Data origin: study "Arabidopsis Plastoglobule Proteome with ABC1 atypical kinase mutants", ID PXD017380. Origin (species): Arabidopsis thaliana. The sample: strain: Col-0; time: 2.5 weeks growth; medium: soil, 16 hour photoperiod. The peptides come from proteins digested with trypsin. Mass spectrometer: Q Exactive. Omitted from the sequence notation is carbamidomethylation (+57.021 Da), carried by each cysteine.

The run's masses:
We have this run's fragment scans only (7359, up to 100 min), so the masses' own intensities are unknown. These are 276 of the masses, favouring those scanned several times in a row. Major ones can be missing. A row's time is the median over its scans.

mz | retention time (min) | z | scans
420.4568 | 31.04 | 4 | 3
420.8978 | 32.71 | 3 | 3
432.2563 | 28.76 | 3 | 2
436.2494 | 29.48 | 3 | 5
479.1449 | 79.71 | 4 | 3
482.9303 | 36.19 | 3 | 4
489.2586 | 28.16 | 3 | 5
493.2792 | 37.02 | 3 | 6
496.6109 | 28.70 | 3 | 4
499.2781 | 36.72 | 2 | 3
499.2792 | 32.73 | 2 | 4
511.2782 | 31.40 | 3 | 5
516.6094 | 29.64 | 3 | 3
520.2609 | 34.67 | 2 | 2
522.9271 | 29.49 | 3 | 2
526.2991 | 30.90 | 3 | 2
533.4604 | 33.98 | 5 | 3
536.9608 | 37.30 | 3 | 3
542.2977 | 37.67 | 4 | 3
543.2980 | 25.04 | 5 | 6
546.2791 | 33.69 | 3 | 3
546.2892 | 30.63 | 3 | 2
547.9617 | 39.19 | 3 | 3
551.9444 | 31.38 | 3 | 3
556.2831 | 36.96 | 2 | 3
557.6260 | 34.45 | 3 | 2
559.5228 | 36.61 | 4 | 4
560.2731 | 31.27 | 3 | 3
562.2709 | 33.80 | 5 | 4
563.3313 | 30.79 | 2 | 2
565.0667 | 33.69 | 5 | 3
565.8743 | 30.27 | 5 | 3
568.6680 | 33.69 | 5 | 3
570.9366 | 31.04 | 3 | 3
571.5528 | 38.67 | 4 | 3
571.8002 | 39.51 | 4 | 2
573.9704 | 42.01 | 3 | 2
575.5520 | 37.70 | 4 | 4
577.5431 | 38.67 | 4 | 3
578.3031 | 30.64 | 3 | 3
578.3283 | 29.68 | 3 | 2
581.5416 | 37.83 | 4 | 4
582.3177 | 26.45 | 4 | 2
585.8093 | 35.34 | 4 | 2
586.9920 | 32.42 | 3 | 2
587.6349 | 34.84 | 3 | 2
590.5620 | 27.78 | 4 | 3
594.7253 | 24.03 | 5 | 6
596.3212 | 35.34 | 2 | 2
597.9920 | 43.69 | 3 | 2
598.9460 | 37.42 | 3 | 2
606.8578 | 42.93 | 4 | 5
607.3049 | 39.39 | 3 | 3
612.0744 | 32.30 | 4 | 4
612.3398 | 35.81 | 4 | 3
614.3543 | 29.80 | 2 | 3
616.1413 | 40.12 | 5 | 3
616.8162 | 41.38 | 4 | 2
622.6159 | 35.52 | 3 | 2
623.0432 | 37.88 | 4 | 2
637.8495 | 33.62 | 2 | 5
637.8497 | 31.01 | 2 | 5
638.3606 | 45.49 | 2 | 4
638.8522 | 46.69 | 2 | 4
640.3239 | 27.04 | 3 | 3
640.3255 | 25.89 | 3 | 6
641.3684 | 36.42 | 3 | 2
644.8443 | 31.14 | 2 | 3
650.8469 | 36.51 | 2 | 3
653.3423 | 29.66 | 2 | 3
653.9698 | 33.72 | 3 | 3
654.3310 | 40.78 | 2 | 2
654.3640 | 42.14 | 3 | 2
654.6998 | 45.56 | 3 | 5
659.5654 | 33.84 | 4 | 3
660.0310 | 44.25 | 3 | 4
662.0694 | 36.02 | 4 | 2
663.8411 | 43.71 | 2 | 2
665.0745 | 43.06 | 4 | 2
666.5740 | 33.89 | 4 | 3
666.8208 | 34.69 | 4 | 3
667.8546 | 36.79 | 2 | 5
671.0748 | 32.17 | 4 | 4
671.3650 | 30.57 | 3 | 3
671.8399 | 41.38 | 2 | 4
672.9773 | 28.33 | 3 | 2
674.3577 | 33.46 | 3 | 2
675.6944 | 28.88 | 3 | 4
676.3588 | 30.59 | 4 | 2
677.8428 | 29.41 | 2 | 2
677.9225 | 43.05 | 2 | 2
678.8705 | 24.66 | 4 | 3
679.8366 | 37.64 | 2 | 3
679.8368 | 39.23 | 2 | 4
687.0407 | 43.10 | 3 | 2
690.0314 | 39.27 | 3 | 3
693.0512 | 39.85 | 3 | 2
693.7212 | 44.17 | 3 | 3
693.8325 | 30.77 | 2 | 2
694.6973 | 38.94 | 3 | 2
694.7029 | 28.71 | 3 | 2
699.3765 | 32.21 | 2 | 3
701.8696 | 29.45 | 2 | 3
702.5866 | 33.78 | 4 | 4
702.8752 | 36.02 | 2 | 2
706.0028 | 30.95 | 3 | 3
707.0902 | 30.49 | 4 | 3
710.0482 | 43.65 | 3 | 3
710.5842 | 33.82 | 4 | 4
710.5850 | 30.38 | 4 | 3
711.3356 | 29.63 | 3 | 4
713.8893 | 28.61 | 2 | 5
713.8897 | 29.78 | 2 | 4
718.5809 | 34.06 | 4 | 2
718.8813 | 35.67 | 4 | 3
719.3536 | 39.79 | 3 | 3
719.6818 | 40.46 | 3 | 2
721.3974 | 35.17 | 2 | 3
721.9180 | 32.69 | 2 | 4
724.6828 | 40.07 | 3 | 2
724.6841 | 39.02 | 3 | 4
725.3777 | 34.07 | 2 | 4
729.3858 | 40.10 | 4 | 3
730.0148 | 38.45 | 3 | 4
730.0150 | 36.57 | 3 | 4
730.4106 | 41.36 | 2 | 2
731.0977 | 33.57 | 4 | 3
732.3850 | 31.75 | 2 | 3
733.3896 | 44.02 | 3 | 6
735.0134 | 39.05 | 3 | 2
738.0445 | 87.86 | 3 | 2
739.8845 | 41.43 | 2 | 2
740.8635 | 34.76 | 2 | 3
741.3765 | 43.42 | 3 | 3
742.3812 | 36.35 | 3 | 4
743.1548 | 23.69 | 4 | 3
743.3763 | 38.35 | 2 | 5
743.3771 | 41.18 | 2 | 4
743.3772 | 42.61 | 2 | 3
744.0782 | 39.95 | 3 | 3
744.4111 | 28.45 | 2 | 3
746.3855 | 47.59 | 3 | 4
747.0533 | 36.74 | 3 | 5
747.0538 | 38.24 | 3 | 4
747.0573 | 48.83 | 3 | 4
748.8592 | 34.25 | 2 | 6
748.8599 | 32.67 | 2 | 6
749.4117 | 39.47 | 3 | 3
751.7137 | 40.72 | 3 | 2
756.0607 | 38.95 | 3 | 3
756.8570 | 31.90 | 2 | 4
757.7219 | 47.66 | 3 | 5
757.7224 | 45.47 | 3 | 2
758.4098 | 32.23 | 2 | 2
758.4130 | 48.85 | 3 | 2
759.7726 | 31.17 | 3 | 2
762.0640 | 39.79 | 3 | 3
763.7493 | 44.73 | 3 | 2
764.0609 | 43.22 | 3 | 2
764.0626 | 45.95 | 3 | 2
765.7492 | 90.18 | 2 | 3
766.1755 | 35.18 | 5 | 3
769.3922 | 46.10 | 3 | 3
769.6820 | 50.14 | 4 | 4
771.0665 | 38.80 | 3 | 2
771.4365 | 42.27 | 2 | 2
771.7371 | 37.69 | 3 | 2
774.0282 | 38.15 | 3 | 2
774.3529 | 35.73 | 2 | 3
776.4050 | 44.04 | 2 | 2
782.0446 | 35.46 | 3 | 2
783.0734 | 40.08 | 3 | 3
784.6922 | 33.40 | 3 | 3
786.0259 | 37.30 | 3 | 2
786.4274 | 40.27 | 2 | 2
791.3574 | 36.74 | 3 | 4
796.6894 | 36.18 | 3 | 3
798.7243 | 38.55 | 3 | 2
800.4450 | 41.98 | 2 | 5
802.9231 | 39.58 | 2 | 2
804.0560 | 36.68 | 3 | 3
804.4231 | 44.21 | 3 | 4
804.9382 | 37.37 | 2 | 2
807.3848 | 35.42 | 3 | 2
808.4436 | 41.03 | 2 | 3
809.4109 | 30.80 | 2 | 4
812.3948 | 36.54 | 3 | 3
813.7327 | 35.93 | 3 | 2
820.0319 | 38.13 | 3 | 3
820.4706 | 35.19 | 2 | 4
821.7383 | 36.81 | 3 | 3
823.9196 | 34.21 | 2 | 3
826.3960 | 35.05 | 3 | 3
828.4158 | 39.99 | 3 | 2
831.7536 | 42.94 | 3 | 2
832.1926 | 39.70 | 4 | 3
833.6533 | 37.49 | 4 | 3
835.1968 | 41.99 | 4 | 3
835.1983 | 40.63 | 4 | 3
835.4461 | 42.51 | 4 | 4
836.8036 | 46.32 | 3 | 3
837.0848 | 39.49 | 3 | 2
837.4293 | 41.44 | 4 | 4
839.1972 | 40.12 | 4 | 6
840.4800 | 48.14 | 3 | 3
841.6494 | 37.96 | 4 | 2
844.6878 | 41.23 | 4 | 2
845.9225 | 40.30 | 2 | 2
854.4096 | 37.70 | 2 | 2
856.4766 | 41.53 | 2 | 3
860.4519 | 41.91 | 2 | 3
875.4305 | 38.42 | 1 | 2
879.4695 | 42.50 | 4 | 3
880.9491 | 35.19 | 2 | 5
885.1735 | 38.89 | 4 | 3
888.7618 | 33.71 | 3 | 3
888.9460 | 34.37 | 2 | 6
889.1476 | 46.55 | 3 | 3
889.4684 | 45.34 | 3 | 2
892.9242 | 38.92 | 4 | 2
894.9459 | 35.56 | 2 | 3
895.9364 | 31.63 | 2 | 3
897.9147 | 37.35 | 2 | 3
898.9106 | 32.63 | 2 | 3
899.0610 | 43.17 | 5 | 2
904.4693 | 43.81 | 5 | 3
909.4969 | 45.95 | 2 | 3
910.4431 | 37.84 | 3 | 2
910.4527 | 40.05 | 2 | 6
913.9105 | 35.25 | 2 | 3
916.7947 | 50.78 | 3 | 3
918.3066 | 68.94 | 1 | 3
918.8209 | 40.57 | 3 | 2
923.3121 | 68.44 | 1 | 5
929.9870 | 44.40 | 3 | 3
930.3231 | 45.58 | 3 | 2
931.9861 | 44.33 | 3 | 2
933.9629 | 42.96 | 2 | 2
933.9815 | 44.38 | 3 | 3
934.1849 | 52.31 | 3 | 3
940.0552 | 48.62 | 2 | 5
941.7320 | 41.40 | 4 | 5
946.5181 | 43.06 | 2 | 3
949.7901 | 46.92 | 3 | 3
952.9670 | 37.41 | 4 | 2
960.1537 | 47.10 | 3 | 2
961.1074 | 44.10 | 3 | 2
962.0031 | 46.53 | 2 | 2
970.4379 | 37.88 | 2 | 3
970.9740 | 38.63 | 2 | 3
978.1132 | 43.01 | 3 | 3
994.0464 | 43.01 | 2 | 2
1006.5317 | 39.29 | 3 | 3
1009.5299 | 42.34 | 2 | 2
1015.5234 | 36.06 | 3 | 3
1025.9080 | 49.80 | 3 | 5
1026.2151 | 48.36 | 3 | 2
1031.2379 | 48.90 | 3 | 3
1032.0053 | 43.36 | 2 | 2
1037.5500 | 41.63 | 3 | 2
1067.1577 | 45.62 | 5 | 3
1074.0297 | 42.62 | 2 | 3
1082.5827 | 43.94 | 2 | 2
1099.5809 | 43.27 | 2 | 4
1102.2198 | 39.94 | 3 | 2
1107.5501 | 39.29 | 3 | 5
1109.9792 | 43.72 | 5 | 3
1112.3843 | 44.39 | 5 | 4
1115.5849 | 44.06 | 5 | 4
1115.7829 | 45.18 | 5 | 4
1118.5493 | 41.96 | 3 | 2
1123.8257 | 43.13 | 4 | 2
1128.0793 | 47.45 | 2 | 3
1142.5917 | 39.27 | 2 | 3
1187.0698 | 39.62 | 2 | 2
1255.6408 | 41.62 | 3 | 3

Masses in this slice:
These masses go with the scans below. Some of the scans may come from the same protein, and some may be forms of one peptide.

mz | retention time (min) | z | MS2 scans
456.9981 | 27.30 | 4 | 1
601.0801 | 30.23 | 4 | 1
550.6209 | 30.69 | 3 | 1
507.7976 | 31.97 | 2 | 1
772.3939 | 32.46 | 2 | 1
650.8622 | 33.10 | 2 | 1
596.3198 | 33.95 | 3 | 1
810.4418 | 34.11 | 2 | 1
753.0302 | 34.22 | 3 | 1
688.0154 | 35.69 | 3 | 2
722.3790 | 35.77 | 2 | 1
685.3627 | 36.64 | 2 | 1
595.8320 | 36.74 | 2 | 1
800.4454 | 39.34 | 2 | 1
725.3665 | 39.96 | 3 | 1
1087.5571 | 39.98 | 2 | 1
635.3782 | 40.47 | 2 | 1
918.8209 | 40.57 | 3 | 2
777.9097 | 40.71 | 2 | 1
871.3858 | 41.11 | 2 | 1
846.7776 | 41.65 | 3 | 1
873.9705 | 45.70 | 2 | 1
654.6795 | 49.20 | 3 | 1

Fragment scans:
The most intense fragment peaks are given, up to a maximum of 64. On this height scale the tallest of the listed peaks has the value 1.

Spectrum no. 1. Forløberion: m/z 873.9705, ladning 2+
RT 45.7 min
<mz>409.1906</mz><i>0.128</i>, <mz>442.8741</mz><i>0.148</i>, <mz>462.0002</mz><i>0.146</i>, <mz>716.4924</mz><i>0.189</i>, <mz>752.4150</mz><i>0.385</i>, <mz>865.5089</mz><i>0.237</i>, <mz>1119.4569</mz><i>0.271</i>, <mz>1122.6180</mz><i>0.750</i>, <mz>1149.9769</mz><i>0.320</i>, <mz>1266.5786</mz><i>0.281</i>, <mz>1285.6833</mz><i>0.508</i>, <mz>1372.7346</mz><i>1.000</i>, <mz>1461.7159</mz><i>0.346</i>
Interpretation: GFAVSYGSLIGFLPYR
How sure: probable
Competing matches: none found
From: S1 motif domain-containing protein (AXX17_At1g13210, A0A178WFJ4)
Ions assigned: 752.4150 is y6, 865.5089 is y7 +I, 1122.6180 is y10 +GSL, 1285.6833 is y11 +Y, 1372.7346 is y12 +S

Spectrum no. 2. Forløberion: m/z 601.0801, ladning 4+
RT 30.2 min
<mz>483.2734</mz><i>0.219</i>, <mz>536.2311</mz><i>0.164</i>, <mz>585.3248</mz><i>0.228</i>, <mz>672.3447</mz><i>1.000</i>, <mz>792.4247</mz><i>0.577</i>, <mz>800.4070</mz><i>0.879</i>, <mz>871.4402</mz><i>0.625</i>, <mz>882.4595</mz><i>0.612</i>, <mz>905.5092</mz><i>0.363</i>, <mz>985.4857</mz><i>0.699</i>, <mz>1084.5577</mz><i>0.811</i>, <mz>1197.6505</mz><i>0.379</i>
Interpretation: LEAVPKPGDSPIIVNAQSSSVHR
How sure: probable
Competing matches: none found
From: MICOS complex subunit MIC60, mitochondrial (MIC60, Q9ASV5)
Ions assigned: 672.3447 is y6, 800.4070 is y7 +Q, 871.4402 is y8 +A, 985.4857 is y9 +N, 1084.5577 is y10 +V, 1197.6505 is y11 +I, 882.4595 is y17(2+)

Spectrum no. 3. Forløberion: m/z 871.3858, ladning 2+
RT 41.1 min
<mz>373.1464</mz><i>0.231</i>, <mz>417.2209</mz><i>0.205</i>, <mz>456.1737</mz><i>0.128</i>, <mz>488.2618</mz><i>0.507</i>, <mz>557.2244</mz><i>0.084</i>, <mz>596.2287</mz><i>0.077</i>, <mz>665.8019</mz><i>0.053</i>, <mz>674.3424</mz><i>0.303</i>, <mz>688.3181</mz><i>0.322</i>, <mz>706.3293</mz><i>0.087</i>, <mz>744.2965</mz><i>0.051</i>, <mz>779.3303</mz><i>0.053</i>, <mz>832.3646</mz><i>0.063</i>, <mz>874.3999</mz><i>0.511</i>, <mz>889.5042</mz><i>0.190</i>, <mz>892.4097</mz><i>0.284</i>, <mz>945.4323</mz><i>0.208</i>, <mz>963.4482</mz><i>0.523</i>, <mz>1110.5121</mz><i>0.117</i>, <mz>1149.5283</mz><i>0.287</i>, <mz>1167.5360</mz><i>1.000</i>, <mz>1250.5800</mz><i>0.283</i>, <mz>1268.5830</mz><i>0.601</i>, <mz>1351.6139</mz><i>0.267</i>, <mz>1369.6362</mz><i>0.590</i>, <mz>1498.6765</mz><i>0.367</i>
Interpretation: no reliable match

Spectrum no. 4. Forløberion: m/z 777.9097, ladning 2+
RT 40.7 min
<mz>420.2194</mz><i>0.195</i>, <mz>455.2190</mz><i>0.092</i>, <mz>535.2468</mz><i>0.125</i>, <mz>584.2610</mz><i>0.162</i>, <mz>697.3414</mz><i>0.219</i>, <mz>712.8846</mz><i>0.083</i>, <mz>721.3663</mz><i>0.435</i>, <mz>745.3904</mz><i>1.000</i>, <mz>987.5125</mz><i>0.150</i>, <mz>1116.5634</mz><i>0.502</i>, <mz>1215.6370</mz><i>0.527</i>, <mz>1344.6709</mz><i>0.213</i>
Interpretation: IPEVEEIPLDWSK
How sure: secure
Competing matches: none found
From: S1 motif domain-containing protein (AXX17_At1g13210, A0A178WFJ4)
Ions assigned: 420.2194 is y3 +WSK, 535.2468 is y4 +D, 745.3904 is y6 +PL, 987.5125 is y8 +EI, 1116.5634 is y9 +E, 1215.6370 is y10 +V, 1344.6709 is y11 +E, 721.3663 is y12(2+) +P, 697.3414 is b6, 584.2610 is internal PEVEE

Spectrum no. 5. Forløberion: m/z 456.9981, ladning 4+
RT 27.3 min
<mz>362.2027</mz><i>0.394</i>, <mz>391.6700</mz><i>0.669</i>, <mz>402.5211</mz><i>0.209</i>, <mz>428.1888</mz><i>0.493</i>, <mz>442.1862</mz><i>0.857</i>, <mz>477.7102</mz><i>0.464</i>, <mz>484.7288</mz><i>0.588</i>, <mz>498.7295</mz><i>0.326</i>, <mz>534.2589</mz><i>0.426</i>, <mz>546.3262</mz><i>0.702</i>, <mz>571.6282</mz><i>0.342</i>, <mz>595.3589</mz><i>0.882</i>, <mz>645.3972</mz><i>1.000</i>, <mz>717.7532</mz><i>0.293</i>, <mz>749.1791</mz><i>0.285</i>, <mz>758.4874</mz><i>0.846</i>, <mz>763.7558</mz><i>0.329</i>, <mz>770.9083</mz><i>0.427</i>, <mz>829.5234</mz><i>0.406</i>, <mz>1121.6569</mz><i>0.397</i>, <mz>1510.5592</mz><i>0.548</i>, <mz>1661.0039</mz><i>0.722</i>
Interpretation: LTAYHESGHAIVALNTK
How sure: probable
Competing matches: none found
From: ATP-dependent zinc metalloprotease FTSH 11, chloroplastic/mitochondrial (FTSH11, Q9FGM0)
Ions assigned: 362.2027 is y3 +NTK, 546.3262 is y5 +AL, 645.3972 is y6 +V, 758.4874 is y7 +I, 829.5234 is y8 +A, 498.7295 is b9(2+), 534.2589 is b10(2+) +A

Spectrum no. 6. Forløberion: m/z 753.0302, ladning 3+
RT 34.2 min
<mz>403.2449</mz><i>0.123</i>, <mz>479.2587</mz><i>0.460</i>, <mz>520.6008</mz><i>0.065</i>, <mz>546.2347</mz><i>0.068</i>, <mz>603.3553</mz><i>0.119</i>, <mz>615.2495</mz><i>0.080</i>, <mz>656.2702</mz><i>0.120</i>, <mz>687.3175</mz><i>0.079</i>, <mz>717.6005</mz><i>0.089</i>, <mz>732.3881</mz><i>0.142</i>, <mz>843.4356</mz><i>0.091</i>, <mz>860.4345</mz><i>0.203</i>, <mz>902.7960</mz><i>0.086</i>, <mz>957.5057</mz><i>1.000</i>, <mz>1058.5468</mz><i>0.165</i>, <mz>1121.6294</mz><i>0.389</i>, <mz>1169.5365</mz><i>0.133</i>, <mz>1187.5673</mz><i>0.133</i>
Interpretation: FTYISSNQEETPQETVIDR
How sure: probable
Competing matches: none found
From: MICOS complex subunit MIC60, mitochondrial (MIC60, Q9ASV5)
Ions assigned: 603.3553 is y5, 732.3881 is y6 +E, 860.4345 is y7 +Q, 957.5057 is y8 +P, 479.2587 is y8(2+), 1058.5468 is y9 +T, 1187.5673 is y10 +E, 843.4356 is y7-NH3

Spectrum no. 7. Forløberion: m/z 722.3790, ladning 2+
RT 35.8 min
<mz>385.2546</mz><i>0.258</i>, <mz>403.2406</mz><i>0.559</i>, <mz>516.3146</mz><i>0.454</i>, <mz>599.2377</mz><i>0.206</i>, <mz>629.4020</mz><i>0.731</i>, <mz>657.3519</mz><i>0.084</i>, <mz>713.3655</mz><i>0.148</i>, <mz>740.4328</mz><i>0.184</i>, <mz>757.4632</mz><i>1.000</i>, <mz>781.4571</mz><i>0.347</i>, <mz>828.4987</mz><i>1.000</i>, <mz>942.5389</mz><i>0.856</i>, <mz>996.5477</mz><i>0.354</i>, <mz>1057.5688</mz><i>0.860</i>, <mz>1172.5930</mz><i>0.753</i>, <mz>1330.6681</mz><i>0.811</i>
Interpretation: LGTDDNAQLLDIR
How sure: secure
Competing matches: none found
From: Rhodanese-like domain-containing protein 4, chloroplastic (STR4, Q9M158)
Ions assigned: 516.3146 is y4, 629.4020 is y5 +L, 757.4632 is y6 +Q, 828.4987 is y7 +A, 942.5389 is y8 +N, 1057.5688 is y9 +D, 1172.5930 is y10 +D, 1330.6681 is y12 +GT, 740.4328 is y6-NH3, 599.2377 is b6-NH3, 713.3655 is parent-H2O(2+)

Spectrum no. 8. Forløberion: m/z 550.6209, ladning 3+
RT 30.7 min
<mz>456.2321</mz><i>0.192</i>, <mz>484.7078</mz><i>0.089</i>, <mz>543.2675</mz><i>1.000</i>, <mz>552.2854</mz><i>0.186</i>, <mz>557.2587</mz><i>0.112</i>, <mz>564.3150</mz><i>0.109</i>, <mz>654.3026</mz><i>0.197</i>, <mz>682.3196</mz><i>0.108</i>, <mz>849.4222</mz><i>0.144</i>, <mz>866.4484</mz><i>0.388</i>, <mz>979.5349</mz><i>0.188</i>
Interpretation: KFEFISNLQSSGHR
How sure: probable
Competing matches: none found
From: Copper-transporting ATPase PAA2, chloroplastic (PAA2, B9DFX7)
Ions assigned: 456.2321 is y4, 543.2675 is y5 +S, 552.2854 is b4, 866.4484 is b7 +ISN, 979.5349 is b8 +L, 654.3026 is y6-NH3, 849.4222 is b7-NH3

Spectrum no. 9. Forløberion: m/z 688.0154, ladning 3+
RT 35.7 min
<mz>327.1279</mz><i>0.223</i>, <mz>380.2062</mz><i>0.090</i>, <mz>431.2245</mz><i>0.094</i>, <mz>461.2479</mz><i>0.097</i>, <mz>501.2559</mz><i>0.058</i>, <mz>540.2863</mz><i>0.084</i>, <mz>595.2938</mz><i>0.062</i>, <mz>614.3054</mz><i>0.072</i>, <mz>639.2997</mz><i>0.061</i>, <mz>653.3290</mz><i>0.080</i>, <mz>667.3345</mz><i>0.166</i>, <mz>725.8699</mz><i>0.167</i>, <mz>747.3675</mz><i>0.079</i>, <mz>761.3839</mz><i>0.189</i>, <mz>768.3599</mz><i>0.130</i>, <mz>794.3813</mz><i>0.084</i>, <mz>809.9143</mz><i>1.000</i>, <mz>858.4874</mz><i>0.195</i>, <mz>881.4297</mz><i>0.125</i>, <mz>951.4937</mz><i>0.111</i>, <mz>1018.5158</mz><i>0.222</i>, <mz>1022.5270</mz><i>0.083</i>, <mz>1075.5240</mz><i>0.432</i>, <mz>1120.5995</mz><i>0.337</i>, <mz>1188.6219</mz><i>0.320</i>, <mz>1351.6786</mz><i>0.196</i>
Interpretation: EQSVPAVYLGHIDSFQGSK
How sure: secure
Competing matches: none found
From: DExH-box ATP-dependent RNA helicase DExH15 chloroplastic (ISE2, B9DFG3)
Ions assigned: 653.3290 is y6, 768.3599 is y7 +D, 881.4297 is y8 +I, 1018.5158 is y9 +H, 1075.5240 is y10 +G, 1188.6219 is y11 +L, 1351.6786 is y12 +Y, 725.8699 is y13(2+) +V, 761.3839 is y14(2+) +A, 809.9143 is y15(2+) +P, 667.3345 is y12-H2O(2+), 327.1279 is b3-H2O

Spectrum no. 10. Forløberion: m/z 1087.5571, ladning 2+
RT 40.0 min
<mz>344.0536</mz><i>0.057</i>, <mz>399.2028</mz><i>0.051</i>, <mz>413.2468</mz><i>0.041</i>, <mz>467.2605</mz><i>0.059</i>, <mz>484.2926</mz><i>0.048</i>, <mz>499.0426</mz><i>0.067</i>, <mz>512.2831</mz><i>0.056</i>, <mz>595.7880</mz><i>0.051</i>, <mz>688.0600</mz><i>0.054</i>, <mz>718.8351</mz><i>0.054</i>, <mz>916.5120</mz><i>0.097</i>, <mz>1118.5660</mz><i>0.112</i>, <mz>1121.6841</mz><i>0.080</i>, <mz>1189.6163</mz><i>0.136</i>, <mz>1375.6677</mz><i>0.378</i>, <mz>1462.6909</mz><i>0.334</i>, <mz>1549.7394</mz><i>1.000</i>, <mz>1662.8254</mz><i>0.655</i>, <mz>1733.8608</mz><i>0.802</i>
Interpretation: GQAAIALSSGEASDIVSEELAR
How sure: probable
Competing matches: none found
From: Uncharacterized protein At5g23890 (At5g23890, Q8H149)
Ions assigned: 916.5120 is y8, 1118.5660 is y10 +SD, 1189.6163 is y11 +A, 1375.6677 is y13 +GE, 1462.6909 is y14 +S, 1549.7394 is y15 +S, 1662.8254 is y16 +L, 1733.8608 is y17 +A, 512.2831 is b6, 484.2926 is a6

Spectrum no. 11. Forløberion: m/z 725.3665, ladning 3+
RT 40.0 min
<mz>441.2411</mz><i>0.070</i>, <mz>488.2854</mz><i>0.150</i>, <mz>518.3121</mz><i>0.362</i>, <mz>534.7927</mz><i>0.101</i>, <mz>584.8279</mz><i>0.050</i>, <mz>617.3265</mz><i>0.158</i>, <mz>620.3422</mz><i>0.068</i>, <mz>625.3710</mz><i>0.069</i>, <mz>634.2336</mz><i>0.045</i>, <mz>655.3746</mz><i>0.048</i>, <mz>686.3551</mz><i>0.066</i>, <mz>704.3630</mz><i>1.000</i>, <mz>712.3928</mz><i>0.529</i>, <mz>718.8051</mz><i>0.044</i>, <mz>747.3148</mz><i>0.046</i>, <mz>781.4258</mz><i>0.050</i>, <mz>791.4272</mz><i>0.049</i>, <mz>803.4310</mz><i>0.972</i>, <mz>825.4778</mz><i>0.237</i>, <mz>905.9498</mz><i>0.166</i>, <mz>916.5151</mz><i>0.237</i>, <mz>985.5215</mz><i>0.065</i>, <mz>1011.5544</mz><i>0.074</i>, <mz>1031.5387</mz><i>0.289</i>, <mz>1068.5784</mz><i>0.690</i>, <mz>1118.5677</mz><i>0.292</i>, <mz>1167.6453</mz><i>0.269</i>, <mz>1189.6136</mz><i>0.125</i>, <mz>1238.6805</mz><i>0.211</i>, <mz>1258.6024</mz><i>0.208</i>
Same neutral mass as scan 10, at another charge and at about the same time. The peaks in common include scan 10's y8, y10 and y11.
Interpretation: GQAAIALSSGEASDIVSEELAR
How sure: probable
Competing matches: none found
From: Uncharacterized protein At5g23890 (At5g23890, Q8H149)
Ions assigned: 488.2854 is y4, 617.3265 is y5 +E, 704.3630 is y6 +S, 803.4310 is y7 +V, 916.5151 is y8 +I, 1031.5387 is y9 +D, 1118.5677 is y10 +S, 1189.6136 is y11 +A, 441.2411 is b5, 625.3710 is b7 +AL, 712.3928 is b8 +S, 1258.6024 is b14, 686.3551 is y6-H2O, 781.4258 is b9-H2O

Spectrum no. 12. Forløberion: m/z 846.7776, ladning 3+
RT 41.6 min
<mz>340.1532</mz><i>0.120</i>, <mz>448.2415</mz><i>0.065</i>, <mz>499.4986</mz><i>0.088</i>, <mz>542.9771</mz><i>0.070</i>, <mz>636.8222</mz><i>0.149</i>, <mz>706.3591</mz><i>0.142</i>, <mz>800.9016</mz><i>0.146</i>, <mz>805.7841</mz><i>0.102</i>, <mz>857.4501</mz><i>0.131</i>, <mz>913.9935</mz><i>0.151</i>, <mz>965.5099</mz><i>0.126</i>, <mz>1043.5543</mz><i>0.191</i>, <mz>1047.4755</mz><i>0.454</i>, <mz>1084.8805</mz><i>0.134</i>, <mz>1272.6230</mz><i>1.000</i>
Interpretation: (-17.03)-QEVLGTTIIGGTIPKPEDAPESFR
How sure: probable
Competing matches: none found
From: DNA-directed RNA polymerase subunit beta (rpoB, P50546)
Ions assigned: 706.3591 is y6, 1047.4755 is y9 +PED, 1272.6230 is y11 +PK, 636.8222 is y11(2+), 800.9016 is y15(2+), 857.4501 is y16(2+) +I, 913.9935 is y17(2+) +I, 1043.5543 is y20(2+) +GTT, 340.1532 is b3 +(-17.03)-QEV

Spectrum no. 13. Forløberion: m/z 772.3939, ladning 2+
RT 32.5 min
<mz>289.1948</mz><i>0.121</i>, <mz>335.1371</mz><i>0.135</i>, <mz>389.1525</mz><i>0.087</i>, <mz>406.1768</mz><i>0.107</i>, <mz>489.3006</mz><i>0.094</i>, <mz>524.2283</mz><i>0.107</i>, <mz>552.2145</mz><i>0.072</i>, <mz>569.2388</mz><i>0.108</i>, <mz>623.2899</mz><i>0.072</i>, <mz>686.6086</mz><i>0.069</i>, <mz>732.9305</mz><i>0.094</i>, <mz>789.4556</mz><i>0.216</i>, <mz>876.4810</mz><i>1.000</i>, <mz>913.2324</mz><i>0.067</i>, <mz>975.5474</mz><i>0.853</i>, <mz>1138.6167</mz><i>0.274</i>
Interpretation: SFGNYVSSNVTVAAK
How sure: probable
Competing matches: none found
From: DExH-box ATP-dependent RNA helicase DExH15 chloroplastic (ISE2, B9DFG3)
Ions assigned: 489.3006 is y5, 789.4556 is y8 +SNV, 876.4810 is y9 +S, 975.5474 is y10 +V, 1138.6167 is y11 +Y, 406.1768 is b4, 569.2388 is b5 +Y, 389.1525 is b4-NH3, 552.2145 is b5-NH3, 335.1371 is internal GNY

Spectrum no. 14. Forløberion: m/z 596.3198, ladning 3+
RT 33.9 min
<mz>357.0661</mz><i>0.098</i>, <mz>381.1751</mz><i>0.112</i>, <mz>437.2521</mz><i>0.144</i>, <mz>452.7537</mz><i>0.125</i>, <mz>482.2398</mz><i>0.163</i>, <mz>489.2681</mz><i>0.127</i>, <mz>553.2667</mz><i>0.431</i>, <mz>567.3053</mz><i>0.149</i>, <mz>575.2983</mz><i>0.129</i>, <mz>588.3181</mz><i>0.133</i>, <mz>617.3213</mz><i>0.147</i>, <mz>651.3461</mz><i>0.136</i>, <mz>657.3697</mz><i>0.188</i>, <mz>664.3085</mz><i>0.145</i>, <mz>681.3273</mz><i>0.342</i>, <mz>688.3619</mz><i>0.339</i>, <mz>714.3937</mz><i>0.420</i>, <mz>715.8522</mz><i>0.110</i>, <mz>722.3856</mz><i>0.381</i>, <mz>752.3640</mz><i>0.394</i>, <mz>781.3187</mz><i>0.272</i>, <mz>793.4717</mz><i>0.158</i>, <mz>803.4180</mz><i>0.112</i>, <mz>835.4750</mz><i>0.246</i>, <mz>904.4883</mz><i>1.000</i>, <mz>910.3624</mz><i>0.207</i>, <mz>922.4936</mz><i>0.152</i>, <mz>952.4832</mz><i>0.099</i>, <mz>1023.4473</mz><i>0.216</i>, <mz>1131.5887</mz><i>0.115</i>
Interpretation: LSHVVDALSLAQATM(+15.99)SK
How sure: secure
Competing matches: none found
From: Copper-transporting ATPase PAA2, chloroplastic (PAA2, B9DFX7)
Ions assigned: 381.1751 is y3 +M(+15.99)SK, 553.2667 is y5 +AT, 681.3273 is y6 +Q, 752.3640 is y7 +A, 952.4832 is y9 +SL, 437.2521 is b4, 651.3461 is b6 +VD, 722.3856 is b7 +A, 835.4750 is b8 +L, 922.4936 is b9 +S, 489.2681 is y5-CH4SO, 664.3085 is y6-NH3, 688.3619 is y7-CH4SO, 617.3213 is y12-H2O(2+), 904.4883 is b9-H2O, 452.7537 is b9-H2O(2+)

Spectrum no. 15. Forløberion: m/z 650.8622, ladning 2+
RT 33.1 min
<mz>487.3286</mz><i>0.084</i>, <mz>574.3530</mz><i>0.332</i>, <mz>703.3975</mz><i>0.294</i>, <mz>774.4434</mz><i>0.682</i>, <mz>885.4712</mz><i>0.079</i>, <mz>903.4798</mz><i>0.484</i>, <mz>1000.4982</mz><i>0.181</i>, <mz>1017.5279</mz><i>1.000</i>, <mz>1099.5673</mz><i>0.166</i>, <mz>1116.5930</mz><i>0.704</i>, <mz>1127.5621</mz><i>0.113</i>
Interpretation: AIVNEAESLNLK
How sure: secure
Competing matches: none found
From: Copper-transporting ATPase PAA2, chloroplastic (PAA2, B9DFX7)
Ions assigned: 487.3286 is y4, 574.3530 is y5 +S, 703.3975 is y6 +E, 774.4434 is y7 +A, 903.4798 is y8 +E, 1017.5279 is y9 +N, 1116.5930 is y10 +V, 885.4712 is y8-H2O, 1000.4982 is y9-NH3, 1099.5673 is y10-NH3

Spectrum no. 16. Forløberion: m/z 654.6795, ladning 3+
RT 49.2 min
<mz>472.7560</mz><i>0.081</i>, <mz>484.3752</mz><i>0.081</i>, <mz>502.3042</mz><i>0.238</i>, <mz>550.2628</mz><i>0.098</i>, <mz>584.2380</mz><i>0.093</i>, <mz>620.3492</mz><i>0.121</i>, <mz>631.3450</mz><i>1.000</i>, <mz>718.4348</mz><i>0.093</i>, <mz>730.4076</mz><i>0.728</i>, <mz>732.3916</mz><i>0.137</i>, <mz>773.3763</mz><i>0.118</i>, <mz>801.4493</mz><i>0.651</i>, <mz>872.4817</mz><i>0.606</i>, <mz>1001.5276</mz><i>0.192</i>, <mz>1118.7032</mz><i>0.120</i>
Interpretation: YVEQLVASAEAAVEEVVR
How sure: probable
Competing matches: none found
From: Probable glutamyl endopeptidase, chloroplastic (GEP, Q8VZF3)
Ions assigned: 502.3042 is y4, 631.3450 is y5 +E, 730.4076 is y6 +V, 801.4493 is y7 +A, 872.4817 is y8 +A, 1001.5276 is y9 +E, 732.3916 is b6

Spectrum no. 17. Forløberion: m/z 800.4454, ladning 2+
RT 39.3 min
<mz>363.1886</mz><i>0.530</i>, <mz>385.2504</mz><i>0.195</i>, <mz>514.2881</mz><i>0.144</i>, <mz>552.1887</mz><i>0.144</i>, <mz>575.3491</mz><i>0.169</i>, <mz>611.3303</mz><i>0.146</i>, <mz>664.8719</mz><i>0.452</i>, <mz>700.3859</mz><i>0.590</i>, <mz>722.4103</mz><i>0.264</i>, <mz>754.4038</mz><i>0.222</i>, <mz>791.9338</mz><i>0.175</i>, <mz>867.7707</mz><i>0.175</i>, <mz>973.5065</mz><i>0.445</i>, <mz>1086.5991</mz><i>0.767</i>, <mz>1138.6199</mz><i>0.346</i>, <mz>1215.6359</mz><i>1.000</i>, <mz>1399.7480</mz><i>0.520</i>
Interpretation: SLALELNHFLVSEK
How sure: secure
Competing matches: none found
From: DNA-directed RNA polymerase subunit beta (rpoB, P50546)
Ions assigned: 363.1886 is y3 +SEK, 575.3491 is y5 +LV, 722.4103 is y6 +F, 973.5065 is y8 +NH, 1086.5991 is y9 +L, 1215.6359 is y10 +E, 664.8719 is y11(2+) +L, 1399.7480 is y12 +A, 700.3859 is y12(2+), 385.2504 is b4, 514.2881 is b5 +E, 1138.6199 is b10, 791.9338 is parent-NH3(2+)

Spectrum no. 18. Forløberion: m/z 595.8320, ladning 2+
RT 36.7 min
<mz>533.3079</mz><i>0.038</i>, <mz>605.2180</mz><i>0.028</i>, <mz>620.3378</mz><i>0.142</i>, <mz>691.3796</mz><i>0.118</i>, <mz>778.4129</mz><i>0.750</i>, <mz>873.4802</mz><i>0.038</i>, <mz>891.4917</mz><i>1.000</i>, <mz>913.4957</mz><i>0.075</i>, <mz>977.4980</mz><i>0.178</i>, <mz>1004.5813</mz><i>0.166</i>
Interpretation: WLISASSALSR
How sure: secure
Competing matches: none found
From: Uncharacterized protein At5g23890 (At5g23890, Q8H149)
Ions assigned: 533.3079 is y5, 620.3378 is y6 +S, 691.3796 is y7 +A, 778.4129 is y8 +S, 891.4917 is y9 +I, 1004.5813 is y10 +L, 873.4802 is y9-H2O

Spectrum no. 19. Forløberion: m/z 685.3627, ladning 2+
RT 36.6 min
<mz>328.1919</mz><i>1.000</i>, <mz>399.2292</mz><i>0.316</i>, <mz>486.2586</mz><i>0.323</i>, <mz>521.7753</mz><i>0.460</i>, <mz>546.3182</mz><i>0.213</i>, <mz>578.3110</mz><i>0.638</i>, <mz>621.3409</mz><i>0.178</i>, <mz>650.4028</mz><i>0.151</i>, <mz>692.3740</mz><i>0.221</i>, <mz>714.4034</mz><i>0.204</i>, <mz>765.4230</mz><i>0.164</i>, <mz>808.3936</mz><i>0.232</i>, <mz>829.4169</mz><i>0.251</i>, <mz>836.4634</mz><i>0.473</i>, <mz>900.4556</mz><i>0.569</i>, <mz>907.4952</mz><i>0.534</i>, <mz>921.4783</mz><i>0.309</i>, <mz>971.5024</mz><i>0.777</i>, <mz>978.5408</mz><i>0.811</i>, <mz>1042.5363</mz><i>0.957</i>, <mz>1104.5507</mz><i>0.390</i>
Interpretation: DVLAAADHLIGM(+15.99)K
How sure: secure
Competing matches: none found
From: DNA-directed RNA polymerase subunit beta (rpoB, P50546)
Ions assigned: 714.4034 is y6, 829.4169 is y7 +D, 900.4556 is y8 +A, 971.5024 is y9 +A, 486.2586 is y9(2+), 1042.5363 is y10 +A, 521.7753 is y10(2+), 578.3110 is y11(2+) +L, 328.1919 is b3 +DVL, 399.2292 is b4 +A, 650.4028 is y6-CH4SO, 836.4634 is y8-CH4SO, 978.5408 is y10-CH4SO, 546.3182 is y11-CH4SO(2+)

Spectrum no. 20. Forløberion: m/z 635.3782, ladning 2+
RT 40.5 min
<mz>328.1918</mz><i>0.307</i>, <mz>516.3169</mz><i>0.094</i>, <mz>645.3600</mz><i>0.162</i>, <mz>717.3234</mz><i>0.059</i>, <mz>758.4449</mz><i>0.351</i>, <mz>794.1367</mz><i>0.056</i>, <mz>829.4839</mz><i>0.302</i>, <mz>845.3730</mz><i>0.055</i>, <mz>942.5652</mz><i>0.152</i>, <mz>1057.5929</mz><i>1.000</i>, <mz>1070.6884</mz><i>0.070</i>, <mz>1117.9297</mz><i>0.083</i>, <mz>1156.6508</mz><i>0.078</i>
Interpretation: LVDLALEEIVR
How sure: secure
Competing matches: none found
From: Zinc protease PQQL-like (At5g56730, Q9FJT9)
Ions assigned: 516.3169 is y4, 645.3600 is y5 +E, 758.4449 is y6 +L, 829.4839 is y7 +A, 942.5652 is y8 +L, 1057.5929 is y9 +D, 1156.6508 is y10 +V, 328.1918 is b3 +LVD

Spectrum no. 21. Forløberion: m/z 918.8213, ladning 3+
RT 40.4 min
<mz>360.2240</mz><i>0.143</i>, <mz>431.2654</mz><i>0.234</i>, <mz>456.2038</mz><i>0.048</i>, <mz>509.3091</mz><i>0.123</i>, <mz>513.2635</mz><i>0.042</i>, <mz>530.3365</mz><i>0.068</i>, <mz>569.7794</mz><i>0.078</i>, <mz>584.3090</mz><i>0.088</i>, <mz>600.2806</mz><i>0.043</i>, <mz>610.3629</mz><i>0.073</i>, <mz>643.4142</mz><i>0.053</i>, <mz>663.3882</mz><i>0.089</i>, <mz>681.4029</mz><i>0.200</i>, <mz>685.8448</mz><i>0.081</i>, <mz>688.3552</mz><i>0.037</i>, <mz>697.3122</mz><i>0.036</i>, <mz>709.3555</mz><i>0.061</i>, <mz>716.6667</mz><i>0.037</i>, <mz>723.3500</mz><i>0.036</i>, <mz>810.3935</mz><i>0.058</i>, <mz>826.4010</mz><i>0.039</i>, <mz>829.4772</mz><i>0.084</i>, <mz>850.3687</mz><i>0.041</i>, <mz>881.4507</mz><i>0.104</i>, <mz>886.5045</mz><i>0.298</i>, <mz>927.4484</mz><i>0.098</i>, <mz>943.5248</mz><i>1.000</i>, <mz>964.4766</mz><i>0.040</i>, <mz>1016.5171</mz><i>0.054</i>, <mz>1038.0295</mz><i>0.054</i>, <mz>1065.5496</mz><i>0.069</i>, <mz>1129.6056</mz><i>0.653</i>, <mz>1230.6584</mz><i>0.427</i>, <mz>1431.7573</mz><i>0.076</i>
Interpretation: no confident match

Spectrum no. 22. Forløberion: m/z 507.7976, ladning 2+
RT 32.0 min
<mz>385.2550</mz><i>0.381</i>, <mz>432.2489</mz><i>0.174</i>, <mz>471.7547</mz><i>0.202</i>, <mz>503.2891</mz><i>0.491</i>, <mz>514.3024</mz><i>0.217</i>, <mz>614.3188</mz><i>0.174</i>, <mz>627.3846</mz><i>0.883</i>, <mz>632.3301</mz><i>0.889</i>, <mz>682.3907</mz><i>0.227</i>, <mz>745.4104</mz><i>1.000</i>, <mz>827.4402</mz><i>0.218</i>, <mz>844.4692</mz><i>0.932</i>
Interpretation: GIVIEAGLDK
How sure: secure
Competing matches: none found
From: Translation initiation factor IF-2, chloroplastic (At1g17220, Q9SHI1)
Ions assigned: 432.2489 is y4, 503.2891 is y5 +A, 632.3301 is y6 +E, 745.4104 is y7 +I, 844.4692 is y8 +V, 614.3188 is y6-H2O, 827.4402 is y8-NH3

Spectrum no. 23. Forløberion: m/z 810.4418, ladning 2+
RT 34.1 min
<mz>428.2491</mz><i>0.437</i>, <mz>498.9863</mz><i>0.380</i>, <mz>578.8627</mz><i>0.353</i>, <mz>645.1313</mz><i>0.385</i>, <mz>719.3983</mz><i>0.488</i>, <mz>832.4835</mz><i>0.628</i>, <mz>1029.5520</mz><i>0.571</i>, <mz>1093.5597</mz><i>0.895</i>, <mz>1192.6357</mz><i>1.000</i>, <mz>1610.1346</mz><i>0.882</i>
Interpretation: VASAVVNM(+15.99)LTETAAVK
How sure: probable
Competing matches: none found
From: Copper-transporting ATPase PAA2, chloroplastic (PAA2, B9DFX7)
Ions assigned: 719.3983 is y7, 832.4835 is y8 +L, 1093.5597 is y10 +NM(+15.99), 1192.6357 is y11 +V, 428.2491 is b5

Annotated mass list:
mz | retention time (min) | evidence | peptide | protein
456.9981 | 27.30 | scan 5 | LTAYHESGHAIVALNTK | FTSH11
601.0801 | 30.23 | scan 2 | LEAVPKPGDSPIIVNAQSSSVHR | MIC60
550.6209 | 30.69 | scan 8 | KFEFISNLQSSGHR | PAA2
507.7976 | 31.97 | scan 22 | GIVIEAGLDK | At1g17220
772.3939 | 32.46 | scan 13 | SFGNYVSSNVTVAAK | ISE2
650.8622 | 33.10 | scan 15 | AIVNEAESLNLK | PAA2
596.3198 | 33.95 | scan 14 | LSHVVDALSLAQATM(+15.99)SK | PAA2
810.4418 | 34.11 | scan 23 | VASAVVNM(+15.99)LTETAAVK | PAA2
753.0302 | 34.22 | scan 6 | FTYISSNQEETPQETVIDR | MIC60
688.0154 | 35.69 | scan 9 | EQSVPAVYLGHIDSFQGSK | ISE2
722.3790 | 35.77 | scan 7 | LGTDDNAQLLDIR | STR4
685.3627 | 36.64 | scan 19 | DVLAAADHLIGM(+15.99)K | rpoB
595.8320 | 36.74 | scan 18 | WLISASSALSR | Uncharacterized protein At5g23890 (Q8H149)
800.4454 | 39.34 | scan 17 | SLALELNHFLVSEK | rpoB
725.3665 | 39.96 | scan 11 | GQAAIALSSGEASDIVSEELAR | Uncharacterized protein At5g23890 (Q8H149)
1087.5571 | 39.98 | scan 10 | GQAAIALSSGEASDIVSEELAR | Uncharacterized protein At5g23890 (Q8H149)
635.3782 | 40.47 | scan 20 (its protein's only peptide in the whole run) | LVDLALEEIVR | At5g56730 (rests on one peptide)
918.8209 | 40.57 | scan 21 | unassigned | -
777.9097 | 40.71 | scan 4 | IPEVEEIPLDWSK | S1 motif domain-containing protein (A0A178WFJ4)
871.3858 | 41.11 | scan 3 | unassigned | -
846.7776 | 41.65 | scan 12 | (-17.03)-QEVLGTTIIGGTIPKPEDAPESFR | rpoB
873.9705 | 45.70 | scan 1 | GFAVSYGSLIGFLPYR | S1 motif domain-containing protein (A0A178WFJ4)
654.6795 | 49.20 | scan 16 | YVEQLVASAEAAVEEVVR | GEP

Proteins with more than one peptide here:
- Scans 1 and 4: 2 peptides of S1 motif domain-containing protein (AXX17_At1g13210, A0A178WFJ4). These scans cover residues 108-120 and 438-453 of its 767 residues.
- Scans 2 and 6: 2 peptides of MICOS complex subunit MIC60, mitochondrial (MIC60, Q9ASV5). These scans cover residues 173-191 and 223-245 of its 650 residues.
- Scans 8, 14, 15 and 23: 4 peptides of Copper-transporting ATPase PAA2, chloroplastic (PAA2, B9DFX7). These scans cover residues 104-119, 591-602, 743-756 and 801-817 of its 883 residues.
- Scans 9 and 13: 2 peptides of DExH-box ATP-dependent RNA helicase DExH15 chloroplastic (ISE2, B9DFG3). These scans cover residues 654-668 and 761-779 of its 1171 residues.
- Scans 10, 11 and 18: 2 peptides of Uncharacterized protein At5g23890 (At5g23890, Q8H149). These scans cover residues 468-478 and 621-642 of its 946 residues.
- Scans 12, 17 and 19: 3 peptides of DNA-directed RNA polymerase subunit beta (rpoB, P50546). These scans cover residues 285-297, 1019-1042 and 1050-1063 of its 1072 residues.